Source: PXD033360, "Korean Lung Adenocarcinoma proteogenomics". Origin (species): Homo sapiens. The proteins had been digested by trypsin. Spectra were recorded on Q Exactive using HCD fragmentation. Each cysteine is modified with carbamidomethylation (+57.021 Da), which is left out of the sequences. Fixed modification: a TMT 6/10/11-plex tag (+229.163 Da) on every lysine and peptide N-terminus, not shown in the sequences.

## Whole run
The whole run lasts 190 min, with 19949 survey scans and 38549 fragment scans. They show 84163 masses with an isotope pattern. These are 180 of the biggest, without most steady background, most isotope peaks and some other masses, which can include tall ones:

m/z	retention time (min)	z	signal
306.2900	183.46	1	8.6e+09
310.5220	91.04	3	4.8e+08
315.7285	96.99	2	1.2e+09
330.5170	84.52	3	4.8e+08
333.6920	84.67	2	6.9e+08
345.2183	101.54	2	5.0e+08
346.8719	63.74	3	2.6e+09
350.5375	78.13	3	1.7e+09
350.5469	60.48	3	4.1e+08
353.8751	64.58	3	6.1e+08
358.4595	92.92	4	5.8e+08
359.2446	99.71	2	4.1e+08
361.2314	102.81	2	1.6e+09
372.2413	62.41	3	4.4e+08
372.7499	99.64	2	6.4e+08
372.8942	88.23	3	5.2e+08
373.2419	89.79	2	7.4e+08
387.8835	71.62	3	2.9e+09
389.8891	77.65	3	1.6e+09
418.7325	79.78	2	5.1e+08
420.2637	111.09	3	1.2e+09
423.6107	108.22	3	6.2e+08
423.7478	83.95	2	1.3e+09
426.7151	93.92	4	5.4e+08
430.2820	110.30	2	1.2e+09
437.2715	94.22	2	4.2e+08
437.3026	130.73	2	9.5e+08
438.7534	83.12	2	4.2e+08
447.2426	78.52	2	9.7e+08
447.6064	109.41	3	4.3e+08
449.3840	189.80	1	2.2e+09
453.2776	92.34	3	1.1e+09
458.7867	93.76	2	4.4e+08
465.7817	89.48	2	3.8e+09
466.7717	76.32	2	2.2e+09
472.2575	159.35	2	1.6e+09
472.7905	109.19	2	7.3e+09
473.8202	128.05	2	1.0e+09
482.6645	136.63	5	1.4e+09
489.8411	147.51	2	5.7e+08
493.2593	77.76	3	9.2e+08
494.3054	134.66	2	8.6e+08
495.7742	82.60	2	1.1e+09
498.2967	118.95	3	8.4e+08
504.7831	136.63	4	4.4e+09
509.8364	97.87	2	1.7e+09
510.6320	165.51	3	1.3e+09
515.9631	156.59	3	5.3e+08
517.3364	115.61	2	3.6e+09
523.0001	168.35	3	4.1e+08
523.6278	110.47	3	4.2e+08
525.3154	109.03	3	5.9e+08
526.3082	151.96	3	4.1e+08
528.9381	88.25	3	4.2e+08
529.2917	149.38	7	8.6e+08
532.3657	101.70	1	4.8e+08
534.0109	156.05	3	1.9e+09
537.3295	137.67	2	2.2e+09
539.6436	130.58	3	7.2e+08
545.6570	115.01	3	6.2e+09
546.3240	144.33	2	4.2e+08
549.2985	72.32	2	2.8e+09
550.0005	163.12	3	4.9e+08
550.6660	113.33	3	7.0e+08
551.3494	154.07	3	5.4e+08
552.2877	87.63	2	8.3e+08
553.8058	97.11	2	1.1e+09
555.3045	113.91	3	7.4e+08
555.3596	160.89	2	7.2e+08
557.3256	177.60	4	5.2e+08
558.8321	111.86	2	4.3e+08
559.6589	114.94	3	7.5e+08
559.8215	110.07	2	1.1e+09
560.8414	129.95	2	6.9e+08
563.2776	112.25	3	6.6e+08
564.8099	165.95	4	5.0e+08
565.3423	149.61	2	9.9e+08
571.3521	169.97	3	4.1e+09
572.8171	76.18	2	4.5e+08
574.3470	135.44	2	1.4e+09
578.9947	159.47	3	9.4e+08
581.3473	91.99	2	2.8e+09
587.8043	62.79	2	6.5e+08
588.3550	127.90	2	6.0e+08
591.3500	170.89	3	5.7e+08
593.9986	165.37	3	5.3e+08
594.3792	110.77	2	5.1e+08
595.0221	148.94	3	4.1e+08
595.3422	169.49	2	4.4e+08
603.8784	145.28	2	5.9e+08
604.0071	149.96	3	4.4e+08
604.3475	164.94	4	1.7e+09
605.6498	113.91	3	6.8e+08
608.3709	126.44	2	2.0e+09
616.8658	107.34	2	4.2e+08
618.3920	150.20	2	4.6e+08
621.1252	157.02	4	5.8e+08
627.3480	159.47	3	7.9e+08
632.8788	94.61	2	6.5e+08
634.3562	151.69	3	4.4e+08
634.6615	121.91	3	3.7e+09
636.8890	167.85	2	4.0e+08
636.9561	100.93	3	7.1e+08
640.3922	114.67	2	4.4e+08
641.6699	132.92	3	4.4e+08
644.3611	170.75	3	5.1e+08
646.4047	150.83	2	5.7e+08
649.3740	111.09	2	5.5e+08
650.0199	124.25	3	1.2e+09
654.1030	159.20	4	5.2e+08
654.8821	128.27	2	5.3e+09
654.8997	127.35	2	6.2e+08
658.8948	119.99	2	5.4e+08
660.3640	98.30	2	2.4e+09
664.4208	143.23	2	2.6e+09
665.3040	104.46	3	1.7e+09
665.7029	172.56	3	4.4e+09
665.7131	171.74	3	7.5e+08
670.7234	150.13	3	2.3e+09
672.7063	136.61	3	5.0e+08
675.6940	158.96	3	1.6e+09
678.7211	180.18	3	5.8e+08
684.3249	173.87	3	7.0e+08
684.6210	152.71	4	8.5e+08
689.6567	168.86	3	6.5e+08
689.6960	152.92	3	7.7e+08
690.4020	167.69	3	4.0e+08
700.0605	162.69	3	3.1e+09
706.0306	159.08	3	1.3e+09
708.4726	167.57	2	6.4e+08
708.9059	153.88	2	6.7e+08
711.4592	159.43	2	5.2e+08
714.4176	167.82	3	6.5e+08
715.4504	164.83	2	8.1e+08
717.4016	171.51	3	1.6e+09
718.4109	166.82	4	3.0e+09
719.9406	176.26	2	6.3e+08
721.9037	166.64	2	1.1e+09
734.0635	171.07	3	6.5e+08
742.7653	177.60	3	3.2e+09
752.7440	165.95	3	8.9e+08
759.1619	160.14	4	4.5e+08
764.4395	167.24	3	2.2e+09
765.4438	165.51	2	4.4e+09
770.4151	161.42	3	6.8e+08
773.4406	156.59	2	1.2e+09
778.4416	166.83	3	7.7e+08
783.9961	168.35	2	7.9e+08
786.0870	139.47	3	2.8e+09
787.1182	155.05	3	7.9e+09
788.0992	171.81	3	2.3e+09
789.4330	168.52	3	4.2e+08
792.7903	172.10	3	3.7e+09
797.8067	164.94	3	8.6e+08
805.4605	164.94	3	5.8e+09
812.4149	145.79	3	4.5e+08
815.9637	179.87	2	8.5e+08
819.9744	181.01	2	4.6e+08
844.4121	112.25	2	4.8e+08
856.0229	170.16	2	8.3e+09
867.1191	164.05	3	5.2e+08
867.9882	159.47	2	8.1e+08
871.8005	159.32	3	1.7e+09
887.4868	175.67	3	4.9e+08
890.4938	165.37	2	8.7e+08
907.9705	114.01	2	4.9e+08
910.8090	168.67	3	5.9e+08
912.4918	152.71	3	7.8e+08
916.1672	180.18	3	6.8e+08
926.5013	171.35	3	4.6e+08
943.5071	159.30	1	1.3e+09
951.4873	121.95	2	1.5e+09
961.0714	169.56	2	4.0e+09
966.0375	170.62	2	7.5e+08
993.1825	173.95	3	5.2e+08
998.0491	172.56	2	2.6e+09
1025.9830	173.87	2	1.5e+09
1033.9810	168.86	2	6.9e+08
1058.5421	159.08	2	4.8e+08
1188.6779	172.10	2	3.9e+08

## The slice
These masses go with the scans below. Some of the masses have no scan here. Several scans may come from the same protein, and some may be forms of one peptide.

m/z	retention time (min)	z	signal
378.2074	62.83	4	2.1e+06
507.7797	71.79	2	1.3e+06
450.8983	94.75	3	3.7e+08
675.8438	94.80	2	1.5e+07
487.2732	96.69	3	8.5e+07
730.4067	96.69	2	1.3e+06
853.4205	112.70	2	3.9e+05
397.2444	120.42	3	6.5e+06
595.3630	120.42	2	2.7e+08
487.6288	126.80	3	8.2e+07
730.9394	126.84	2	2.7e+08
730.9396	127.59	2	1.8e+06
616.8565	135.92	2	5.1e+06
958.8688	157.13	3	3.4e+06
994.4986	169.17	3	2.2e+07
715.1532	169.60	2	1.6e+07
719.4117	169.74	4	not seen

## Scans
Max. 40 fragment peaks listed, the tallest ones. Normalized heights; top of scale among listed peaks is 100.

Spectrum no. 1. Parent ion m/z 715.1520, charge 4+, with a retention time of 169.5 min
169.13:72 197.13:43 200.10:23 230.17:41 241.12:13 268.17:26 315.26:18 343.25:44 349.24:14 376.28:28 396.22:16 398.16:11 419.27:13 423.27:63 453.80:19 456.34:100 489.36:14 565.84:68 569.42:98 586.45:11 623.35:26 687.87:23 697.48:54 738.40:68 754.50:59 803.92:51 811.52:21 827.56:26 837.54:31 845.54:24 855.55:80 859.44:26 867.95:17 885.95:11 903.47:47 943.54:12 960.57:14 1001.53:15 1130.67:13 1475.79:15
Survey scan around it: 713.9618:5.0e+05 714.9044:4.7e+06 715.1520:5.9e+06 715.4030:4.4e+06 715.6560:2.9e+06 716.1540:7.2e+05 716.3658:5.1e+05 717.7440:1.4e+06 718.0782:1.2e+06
Possible sequences:
#1 ILLQGTPVAQMTEDAVDAERLK isolated at M+1, probability 0.99
Peak annotations: y(1) (376.28) | y(2) (489.36) | y(5) (845.54) | y(5)^2 (423.27) | y(6) (960.57) | y(8) (1130.67) | y(8)^2 (565.84) | y(9)^2 (623.35) | y(10)^2 (687.87) | y(11) (1475.79) | y(11)^2 (738.40) | y(12)^2 (803.92) | y(13)^2 (867.95) | y(14)^2 (903.47) | y(16)^2 (1001.53) | b(1) (343.25) | b(2) (456.34) | b(3) (569.42) | b(4) (697.48) | b(5) (754.50) | b(6) (855.55) | y(6)-17 (943.54) | y(13)-17^2 (859.44) | b(6)-18 (837.54) | a(1) (315.26) | a(6) (827.56) | internal PV-28 (169.13) | internal PV (197.13) | internal AQ (200.10) | internal PVA (268.17) | internal PVAQ (396.22) | tag ion (230.17)

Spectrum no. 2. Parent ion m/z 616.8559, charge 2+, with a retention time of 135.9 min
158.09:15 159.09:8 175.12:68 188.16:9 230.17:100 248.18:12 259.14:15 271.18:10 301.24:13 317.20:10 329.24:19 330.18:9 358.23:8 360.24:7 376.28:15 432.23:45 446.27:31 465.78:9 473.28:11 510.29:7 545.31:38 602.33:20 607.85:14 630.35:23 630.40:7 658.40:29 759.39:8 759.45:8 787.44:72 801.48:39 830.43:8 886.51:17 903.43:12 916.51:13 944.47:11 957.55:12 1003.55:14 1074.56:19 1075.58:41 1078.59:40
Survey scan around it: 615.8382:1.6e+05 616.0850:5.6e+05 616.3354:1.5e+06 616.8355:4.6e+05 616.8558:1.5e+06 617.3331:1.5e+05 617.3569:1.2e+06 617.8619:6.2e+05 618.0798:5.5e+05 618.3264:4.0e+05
Possible sequences:
#1 SDLIEVATR, probability 0.99
Peak annotations: y(1) (175.12) | y(4) (446.27) | y(7) (801.48) | y(8) (916.51) | b(1) (317.20) | b(2) (432.23) | b(3) (545.31) | b(4) (658.40) | b(5) (787.44) | b(6) (886.51) | b(7) (957.55) | y(1)-17 (158.09) | y(2)-17 (259.14) | y(3)-17 (330.18) | a(4) (630.40) | a(5) (759.45) | prec-18^2 (607.85) | tag ion (230.17)
Looks chimeric with: VWDEANLR (2+), giving y(4) (473.28) | y(5) (602.33) | b(3) (630.35) | b(4) (759.39) | b(5) (830.43) | y(7) (903.43) | b(6) (944.47)

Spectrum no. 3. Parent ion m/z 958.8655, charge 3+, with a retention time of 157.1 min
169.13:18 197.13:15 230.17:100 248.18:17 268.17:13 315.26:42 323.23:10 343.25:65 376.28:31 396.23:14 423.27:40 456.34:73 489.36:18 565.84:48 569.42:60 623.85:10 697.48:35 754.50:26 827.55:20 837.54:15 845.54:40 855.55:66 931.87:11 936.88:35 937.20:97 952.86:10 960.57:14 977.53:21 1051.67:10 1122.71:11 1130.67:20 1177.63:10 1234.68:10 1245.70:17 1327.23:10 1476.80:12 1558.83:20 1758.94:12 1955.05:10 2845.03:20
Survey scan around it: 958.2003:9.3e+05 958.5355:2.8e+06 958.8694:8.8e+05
Possible sequences:
#1 ILLQGTPVAQM(ox)TEDAVDAERLK isolated at M+2, probability 0.90
#2 ILLQGTPVAQ(deam)M(ox)TEDAVDAERLK isolated at M+1, probability 0.05
Peak annotations for the first candidate: y(1) (376.28) | y(2) (489.36) | y(3)^2 (323.23) | y(5) (845.54) | y(5)^2 (423.27) | y(6) (960.57) | y(8) (1130.67) | y(8)^2 (565.84) | y(9) (1245.70) | b(1) (343.25) | b(2) (456.34) | b(3) (569.42) | b(4) (697.48) | b(5) (754.50) | b(6) (855.55) | b(8) (1051.67) | b(9) (1122.71) | y(12)-64 (1558.83) | b(6)-18 (837.54) | a(1) (315.26) | a(6) (827.55) | internal PV-28 (169.13) | internal PV (197.13) | internal PVA (268.17) | internal PVAQ (396.23) | tag ion (230.17)

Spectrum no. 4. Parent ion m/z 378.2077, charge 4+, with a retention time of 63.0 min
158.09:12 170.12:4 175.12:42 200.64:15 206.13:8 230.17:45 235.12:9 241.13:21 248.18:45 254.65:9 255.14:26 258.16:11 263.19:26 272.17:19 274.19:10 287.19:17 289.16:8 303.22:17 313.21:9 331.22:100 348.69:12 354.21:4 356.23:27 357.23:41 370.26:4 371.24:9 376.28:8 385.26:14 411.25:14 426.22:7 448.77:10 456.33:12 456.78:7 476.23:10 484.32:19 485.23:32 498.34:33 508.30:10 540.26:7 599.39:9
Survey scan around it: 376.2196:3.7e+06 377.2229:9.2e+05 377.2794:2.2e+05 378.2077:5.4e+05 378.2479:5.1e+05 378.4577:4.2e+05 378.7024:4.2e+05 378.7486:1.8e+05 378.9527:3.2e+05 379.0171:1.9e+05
Possible sequences:
#1 TPIGTDRNHNR, probability 0.99
Peak annotations: y(1) (175.12) | y(2) (289.16) | y(3) (426.22) | y(4) (540.26) | y(5)^2 (348.69) | y(8)^2 (485.23) | b(1) (331.22) | y(1)-17 (158.09) | y(8)-18^2 (476.23) | a(1) (303.22) | tag ion (230.17)

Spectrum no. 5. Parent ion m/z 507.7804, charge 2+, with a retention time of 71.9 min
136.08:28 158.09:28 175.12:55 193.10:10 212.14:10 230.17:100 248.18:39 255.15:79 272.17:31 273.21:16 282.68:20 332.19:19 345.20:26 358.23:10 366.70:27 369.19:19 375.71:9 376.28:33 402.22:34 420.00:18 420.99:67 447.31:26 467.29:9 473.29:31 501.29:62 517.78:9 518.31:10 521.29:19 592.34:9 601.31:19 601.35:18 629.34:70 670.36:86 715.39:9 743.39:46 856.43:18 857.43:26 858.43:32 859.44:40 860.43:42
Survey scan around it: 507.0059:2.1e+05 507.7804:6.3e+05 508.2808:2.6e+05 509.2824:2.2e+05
Possible sequences:
#1 DGVQNPR, probability 0.99
Peak annotations: y(1) (175.12) | y(2) (272.17) | y(6) (670.36) | b(1) (345.20) | b(2) (402.22) | b(3) (501.29) | b(4) (629.34) | b(5) (743.39) | y(1)-17 (158.09) | y(2)-17 (255.15) | y(3)-17 (369.19) | a(3) (473.29) | a(4) (601.35) | a(5) (715.39) | tag ion (230.17)

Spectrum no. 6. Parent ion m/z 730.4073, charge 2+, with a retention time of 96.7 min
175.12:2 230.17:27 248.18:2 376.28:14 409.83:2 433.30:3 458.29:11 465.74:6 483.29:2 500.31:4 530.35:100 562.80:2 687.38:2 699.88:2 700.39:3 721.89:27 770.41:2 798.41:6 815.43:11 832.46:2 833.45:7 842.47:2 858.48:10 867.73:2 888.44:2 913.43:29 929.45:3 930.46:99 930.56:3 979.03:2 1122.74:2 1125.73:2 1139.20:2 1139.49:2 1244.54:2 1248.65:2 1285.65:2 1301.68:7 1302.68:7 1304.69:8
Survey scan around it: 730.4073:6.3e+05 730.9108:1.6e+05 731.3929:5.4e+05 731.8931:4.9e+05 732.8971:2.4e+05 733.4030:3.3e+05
Possible sequences:
#1 NRWEDPGK, probability 0.95
Peak annotations: y(1) (376.28) | y(2) (433.30) | y(3) (530.35) | b(2) (500.31) | b(4) (815.43) | b(5) (930.46) | b(5)^2 (465.74) | b(2)-17 (483.29) | b(4)-17 (798.41) | b(5)-17 (913.43) | prec-17^2 (721.89) | tag ion (230.17)

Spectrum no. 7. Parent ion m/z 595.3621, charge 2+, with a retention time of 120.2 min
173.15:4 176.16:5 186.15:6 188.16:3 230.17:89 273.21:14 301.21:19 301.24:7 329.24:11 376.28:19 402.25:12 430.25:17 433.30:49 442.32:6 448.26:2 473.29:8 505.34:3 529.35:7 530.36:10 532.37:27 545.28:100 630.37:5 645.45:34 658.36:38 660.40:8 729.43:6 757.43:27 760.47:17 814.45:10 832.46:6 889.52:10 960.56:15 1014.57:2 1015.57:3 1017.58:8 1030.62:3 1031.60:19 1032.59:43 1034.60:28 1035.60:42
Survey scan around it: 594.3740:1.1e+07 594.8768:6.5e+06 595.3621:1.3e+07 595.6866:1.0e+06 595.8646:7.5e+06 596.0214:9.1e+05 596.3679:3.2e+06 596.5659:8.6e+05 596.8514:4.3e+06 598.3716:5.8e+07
Possible sequences:
#1 AEDLVGK, probability 0.99
Peak annotations: y(1) (376.28) | y(2) (433.30) | y(3) (532.37) | y(4) (645.45) | y(5) (760.47) | y(6) (889.52) | b(1) (301.21) | b(2) (430.25) | b(3) (545.28) | b(4) (658.36) | b(5) (757.43) | b(6) (814.45) | a(1) (273.21) | a(2) (402.25) | a(4) (630.37) | a(5) (729.43) | tag ion (230.17)

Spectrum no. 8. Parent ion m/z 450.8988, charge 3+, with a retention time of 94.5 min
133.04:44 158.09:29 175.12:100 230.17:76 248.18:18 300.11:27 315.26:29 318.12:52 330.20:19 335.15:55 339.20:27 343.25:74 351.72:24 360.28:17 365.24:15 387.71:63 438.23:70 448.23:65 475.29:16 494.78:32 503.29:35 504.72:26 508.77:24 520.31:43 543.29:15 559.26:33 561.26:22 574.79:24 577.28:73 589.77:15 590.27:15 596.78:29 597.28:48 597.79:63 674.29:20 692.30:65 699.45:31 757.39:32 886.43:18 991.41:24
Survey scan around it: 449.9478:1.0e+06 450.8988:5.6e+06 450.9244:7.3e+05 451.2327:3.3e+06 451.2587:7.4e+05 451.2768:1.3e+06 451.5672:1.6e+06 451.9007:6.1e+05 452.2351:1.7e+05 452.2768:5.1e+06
Possible sequences:
#1 LCRDELCR, probability 0.99
Peak annotations: y(1) (175.12) | y(2) (335.15) | y(3) (448.23) | y(4) (577.28) | y(5) (692.30) | y(7)^2 (504.72) | b(1) (343.25) | b(2) (503.29) | b(3)^2 (330.20) | b(4)^2 (387.71) | b(6)^2 (508.77) | y(1)-17 (158.09) | y(2)-17 (318.12) | y(4)-18 (559.26) | y(5)-18 (674.29) | y(7)-17 (991.41) | b(4)-17 (757.39) | b(5)-17 (886.43) | a(1) (315.26) | a(2) (475.29) | immonium C(cam) (133.04) | tag ion (230.17)

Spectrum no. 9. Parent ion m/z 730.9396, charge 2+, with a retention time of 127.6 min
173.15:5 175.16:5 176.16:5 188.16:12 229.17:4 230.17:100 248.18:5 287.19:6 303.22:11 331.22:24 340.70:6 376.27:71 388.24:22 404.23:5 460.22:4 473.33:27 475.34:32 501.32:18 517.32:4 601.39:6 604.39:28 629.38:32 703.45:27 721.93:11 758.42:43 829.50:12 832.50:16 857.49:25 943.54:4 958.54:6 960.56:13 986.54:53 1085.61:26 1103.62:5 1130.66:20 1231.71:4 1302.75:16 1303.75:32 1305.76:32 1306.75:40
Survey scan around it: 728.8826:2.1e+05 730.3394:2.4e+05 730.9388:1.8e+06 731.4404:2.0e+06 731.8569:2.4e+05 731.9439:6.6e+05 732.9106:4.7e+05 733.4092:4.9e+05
Possible sequences:
#1 TGLQEVEVK, probability 0.99
Peak annotations: y(1) (376.27) | y(2) (475.34) | y(3) (604.39) | y(4) (703.45) | y(5) (832.50) | y(6) (960.56) | y(8) (1130.66) | b(1) (331.22) | b(2) (388.24) | b(3) (501.32) | b(4) (629.38) | b(5) (758.42) | b(6) (857.49) | b(7) (986.54) | b(8) (1085.61) | a(1) (303.22) | a(3) (473.33) | a(4) (601.39) | a(6) (829.50) | a(7) (958.54) | prec-18^2 (721.93) | tag ion (230.17)

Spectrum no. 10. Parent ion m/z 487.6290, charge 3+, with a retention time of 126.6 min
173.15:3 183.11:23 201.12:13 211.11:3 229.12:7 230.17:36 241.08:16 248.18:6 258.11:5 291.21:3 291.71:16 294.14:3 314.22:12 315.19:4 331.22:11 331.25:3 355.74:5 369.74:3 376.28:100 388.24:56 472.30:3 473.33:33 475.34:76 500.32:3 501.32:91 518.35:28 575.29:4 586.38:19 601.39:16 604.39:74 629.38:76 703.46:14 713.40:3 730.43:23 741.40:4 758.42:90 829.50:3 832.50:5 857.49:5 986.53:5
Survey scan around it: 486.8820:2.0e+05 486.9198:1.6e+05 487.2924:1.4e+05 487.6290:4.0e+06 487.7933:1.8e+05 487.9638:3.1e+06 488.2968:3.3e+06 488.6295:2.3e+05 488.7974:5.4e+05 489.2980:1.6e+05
Same neutral mass as scan 9, in a different charge state. Shared peaks include that scan's b(5), b(6), b(7), y(1), y(2), y(3), y(4) and y(5).
Possible sequences:
#1 TGLQEVEVK, probability 0.99
Peak annotations: y(1) (376.28) | y(2) (475.34) | y(3) (604.39) | y(4) (703.46) | y(5) (832.50) | b(1) (331.22) | b(2) (388.24) | b(3) (501.32) | b(4) (629.38) | b(5) (758.42) | b(6) (857.49) | b(7) (986.53) | y(3)-18 (586.38) | b(5)-17 (741.40) | a(3) (473.33) | a(4) (601.39) | a(5) (730.43) | a(6) (829.50) | internal EV-28 (201.12) | internal EV-18 (211.11) | internal EV (229.12) | internal QE (258.11) | tag ion (230.17)

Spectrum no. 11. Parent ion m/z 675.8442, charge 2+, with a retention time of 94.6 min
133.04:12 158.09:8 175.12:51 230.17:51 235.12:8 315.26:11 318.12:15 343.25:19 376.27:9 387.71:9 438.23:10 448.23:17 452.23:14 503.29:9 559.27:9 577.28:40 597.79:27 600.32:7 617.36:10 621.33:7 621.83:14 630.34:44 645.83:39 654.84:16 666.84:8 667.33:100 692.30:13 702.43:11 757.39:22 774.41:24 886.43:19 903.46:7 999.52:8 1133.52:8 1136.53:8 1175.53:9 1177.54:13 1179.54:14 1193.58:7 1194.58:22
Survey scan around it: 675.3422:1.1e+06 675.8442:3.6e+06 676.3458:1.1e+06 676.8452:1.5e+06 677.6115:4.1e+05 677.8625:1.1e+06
The same neutral mass as scan 8, at another charge and at about the same time. Recurring here: scan 8's b(1), b(2), b(4)^2, y(1), y(3), y(4) and y(5).
Possible sequences:
#1 LCRDELCR, probability 0.99
Peak annotations: y(1) (175.12) | y(3) (448.23) | y(4) (577.28) | y(5) (692.30) | b(1) (343.25) | b(2) (503.29) | b(4) (774.41) | b(4)^2 (387.71) | b(5) (903.46) | b(5)^2 (452.23) | y(1)-17 (158.09) | y(2)-17 (318.12) | y(4)-18 (559.27) | b(4)-17 (757.39) | b(5)-17 (886.43) | b(6)-17 (999.52) | a(1) (315.26) | prec-18^2 (666.84) | prec-17^2 (667.33) | immonium C(cam) (133.04) | tag ion (230.17)

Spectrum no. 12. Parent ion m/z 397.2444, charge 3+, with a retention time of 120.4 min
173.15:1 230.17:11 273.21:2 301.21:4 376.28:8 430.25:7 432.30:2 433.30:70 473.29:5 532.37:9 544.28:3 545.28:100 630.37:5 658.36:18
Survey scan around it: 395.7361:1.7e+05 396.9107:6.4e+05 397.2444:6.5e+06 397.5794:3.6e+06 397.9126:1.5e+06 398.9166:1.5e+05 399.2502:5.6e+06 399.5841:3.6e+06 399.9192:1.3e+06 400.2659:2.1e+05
The same neutral mass as scan 7, in a different charge state and at about the same time. The peaks in common include that scan's b(1), b(2), b(3), b(4), y(1), y(2) and y(3).
Possible sequences:
#1 AEDLVGK, probability 0.99
Peak annotations: y(1) (376.28) | y(2) (433.30) | y(3) (532.37) | b(1) (301.21) | b(2) (430.25) | b(3) (545.28) | b(4) (658.36) | a(1) (273.21) | a(4) (630.37) | tag ion (230.17)

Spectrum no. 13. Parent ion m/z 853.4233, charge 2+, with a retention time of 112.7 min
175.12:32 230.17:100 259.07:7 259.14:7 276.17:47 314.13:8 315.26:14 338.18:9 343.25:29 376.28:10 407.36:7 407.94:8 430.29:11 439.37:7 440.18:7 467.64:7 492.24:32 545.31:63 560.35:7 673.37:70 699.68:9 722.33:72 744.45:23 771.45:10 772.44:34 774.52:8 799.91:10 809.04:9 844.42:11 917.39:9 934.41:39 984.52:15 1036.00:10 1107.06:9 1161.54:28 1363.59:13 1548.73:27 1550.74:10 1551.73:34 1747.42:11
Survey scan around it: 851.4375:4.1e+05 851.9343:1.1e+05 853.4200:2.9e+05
Possible sequences:
#1 LSDQVPDTESETR, probability 0.99
Peak annotations: y(1) (175.12) | y(2) (276.17) | y(4) (492.24) | y(6) (722.33) | y(8) (934.41) | y(10) (1161.54) | y(12) (1363.59) | b(1) (343.25) | b(2) (430.29) | b(3) (545.31) | b(4) (673.37) | b(5) (772.44) | b(7) (984.52) | y(2)-17 (259.14) | y(8)-17 (917.39) | a(1) (315.26) | a(5) (744.45) | prec-18^2 (844.42) | internal PDT (314.13) | tag ion (230.17)

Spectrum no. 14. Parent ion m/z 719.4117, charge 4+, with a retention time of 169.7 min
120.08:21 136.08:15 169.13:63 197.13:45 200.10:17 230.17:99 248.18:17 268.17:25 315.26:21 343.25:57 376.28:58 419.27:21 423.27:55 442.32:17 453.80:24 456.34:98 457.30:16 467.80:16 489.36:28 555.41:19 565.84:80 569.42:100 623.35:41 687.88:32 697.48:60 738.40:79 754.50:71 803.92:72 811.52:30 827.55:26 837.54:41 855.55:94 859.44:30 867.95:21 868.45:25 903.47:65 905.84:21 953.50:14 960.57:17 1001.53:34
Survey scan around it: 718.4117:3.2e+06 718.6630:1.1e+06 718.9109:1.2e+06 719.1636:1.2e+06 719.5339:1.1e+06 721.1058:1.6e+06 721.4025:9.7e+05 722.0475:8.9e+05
Possible sequences:
#1 ILLQGTP(ox)VAQMTEDAVDAERLK isolated at M+2, probability 0.90
Peak annotations: y(1) (376.28) | y(2) (489.36) | y(5)^2 (423.27) | y(6) (960.57) | y(8)^2 (565.84) | y(9)^2 (623.35) | y(10)^2 (687.88) | y(11)^2 (738.40) | y(12)^2 (803.92) | y(13)^2 (867.95) | y(14)^2 (903.47) | b(1) (343.25) | b(2) (456.34) | b(3) (569.42) | b(4) (697.48) | b(5) (754.50) | b(6) (855.55) | y(13)-17^2 (859.44) | b(6)-18 (837.54) | a(1) (315.26) | a(6) (827.55) | internal AQ (200.10) | tag ion (230.17) | y(13)^2 iso1 (868.45)

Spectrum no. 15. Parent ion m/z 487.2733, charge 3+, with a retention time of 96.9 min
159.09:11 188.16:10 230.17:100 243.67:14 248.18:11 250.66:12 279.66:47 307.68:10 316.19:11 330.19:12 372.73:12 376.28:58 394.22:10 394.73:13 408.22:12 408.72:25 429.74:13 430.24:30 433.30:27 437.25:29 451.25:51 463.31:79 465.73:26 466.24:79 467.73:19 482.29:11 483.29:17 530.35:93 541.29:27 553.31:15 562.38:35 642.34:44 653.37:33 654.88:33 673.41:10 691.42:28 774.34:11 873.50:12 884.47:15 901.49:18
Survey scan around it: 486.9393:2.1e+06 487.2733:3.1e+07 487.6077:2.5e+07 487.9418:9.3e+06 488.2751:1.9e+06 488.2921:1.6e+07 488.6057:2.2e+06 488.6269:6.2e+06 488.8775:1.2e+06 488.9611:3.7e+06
The same neutral mass as scan 6, in a different charge state and at about the same time. Recurring here: that scan's b(5)^2, y(1), y(2) and y(3).
Possible sequences:
#1 NRWEDPGK, probability 0.99
Peak annotations: y(1) (376.28) | y(2) (433.30) | y(3) (530.35) | b(2)^2 (250.66) | b(4)^2 (408.22) | b(5)^2 (465.73) | b(2)-17 (483.29) | immonium W (159.09) | tag ion (230.17)

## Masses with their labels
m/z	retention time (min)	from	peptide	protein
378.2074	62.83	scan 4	TPIGTDRNHNR	BAZ1B
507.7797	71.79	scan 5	DGVQNPR	C3
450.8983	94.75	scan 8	LCRDELCR	C3
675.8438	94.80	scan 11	LCRDELCR	C3
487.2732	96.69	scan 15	NRWEDPGK	C3
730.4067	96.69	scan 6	NRWEDPGK	C3
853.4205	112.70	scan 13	LSDQVPDTESETR	C3
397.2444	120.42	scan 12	AEDLVGK	C3 (or a close relative)
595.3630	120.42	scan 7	AEDLVGK	C3 (or a close relative)
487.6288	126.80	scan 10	TGLQEVEVK	C3
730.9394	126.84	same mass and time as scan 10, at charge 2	TGLQEVEVK	C3
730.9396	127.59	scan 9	TGLQEVEVK	C3
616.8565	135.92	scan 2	SDLIEVATR	BAZ1B
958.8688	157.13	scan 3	ILLQGTPVAQM(ox)TEDAVDAERLK isolated at M+2	C3
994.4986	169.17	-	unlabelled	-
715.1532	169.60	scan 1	ILLQGTPVAQMTEDAVDAERLK isolated at M+1	C3
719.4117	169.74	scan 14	ILLQGTP(ox)VAQMTEDAVDAERLK isolated at M+2	C3

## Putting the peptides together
- Scans 1, 3, 5, 6, 7, 8, 9, 10, 11, 12, 13, 14 and 15: 7 peptides of Complement C3 (C3, P01024). These scans cover residues 309-322, 905-913, 967-1001, 1218-1225 and 1505-1512 of its 1663 residues. 1 of the peptides could also come from a close relative.
- Scans 2 and 4: 2 peptides of Tyrosine-protein kinase BAZ1B (BAZ1B, Q9UIG0). These scans cover residues 901-911 and 1057-1065 of its 1483 residues.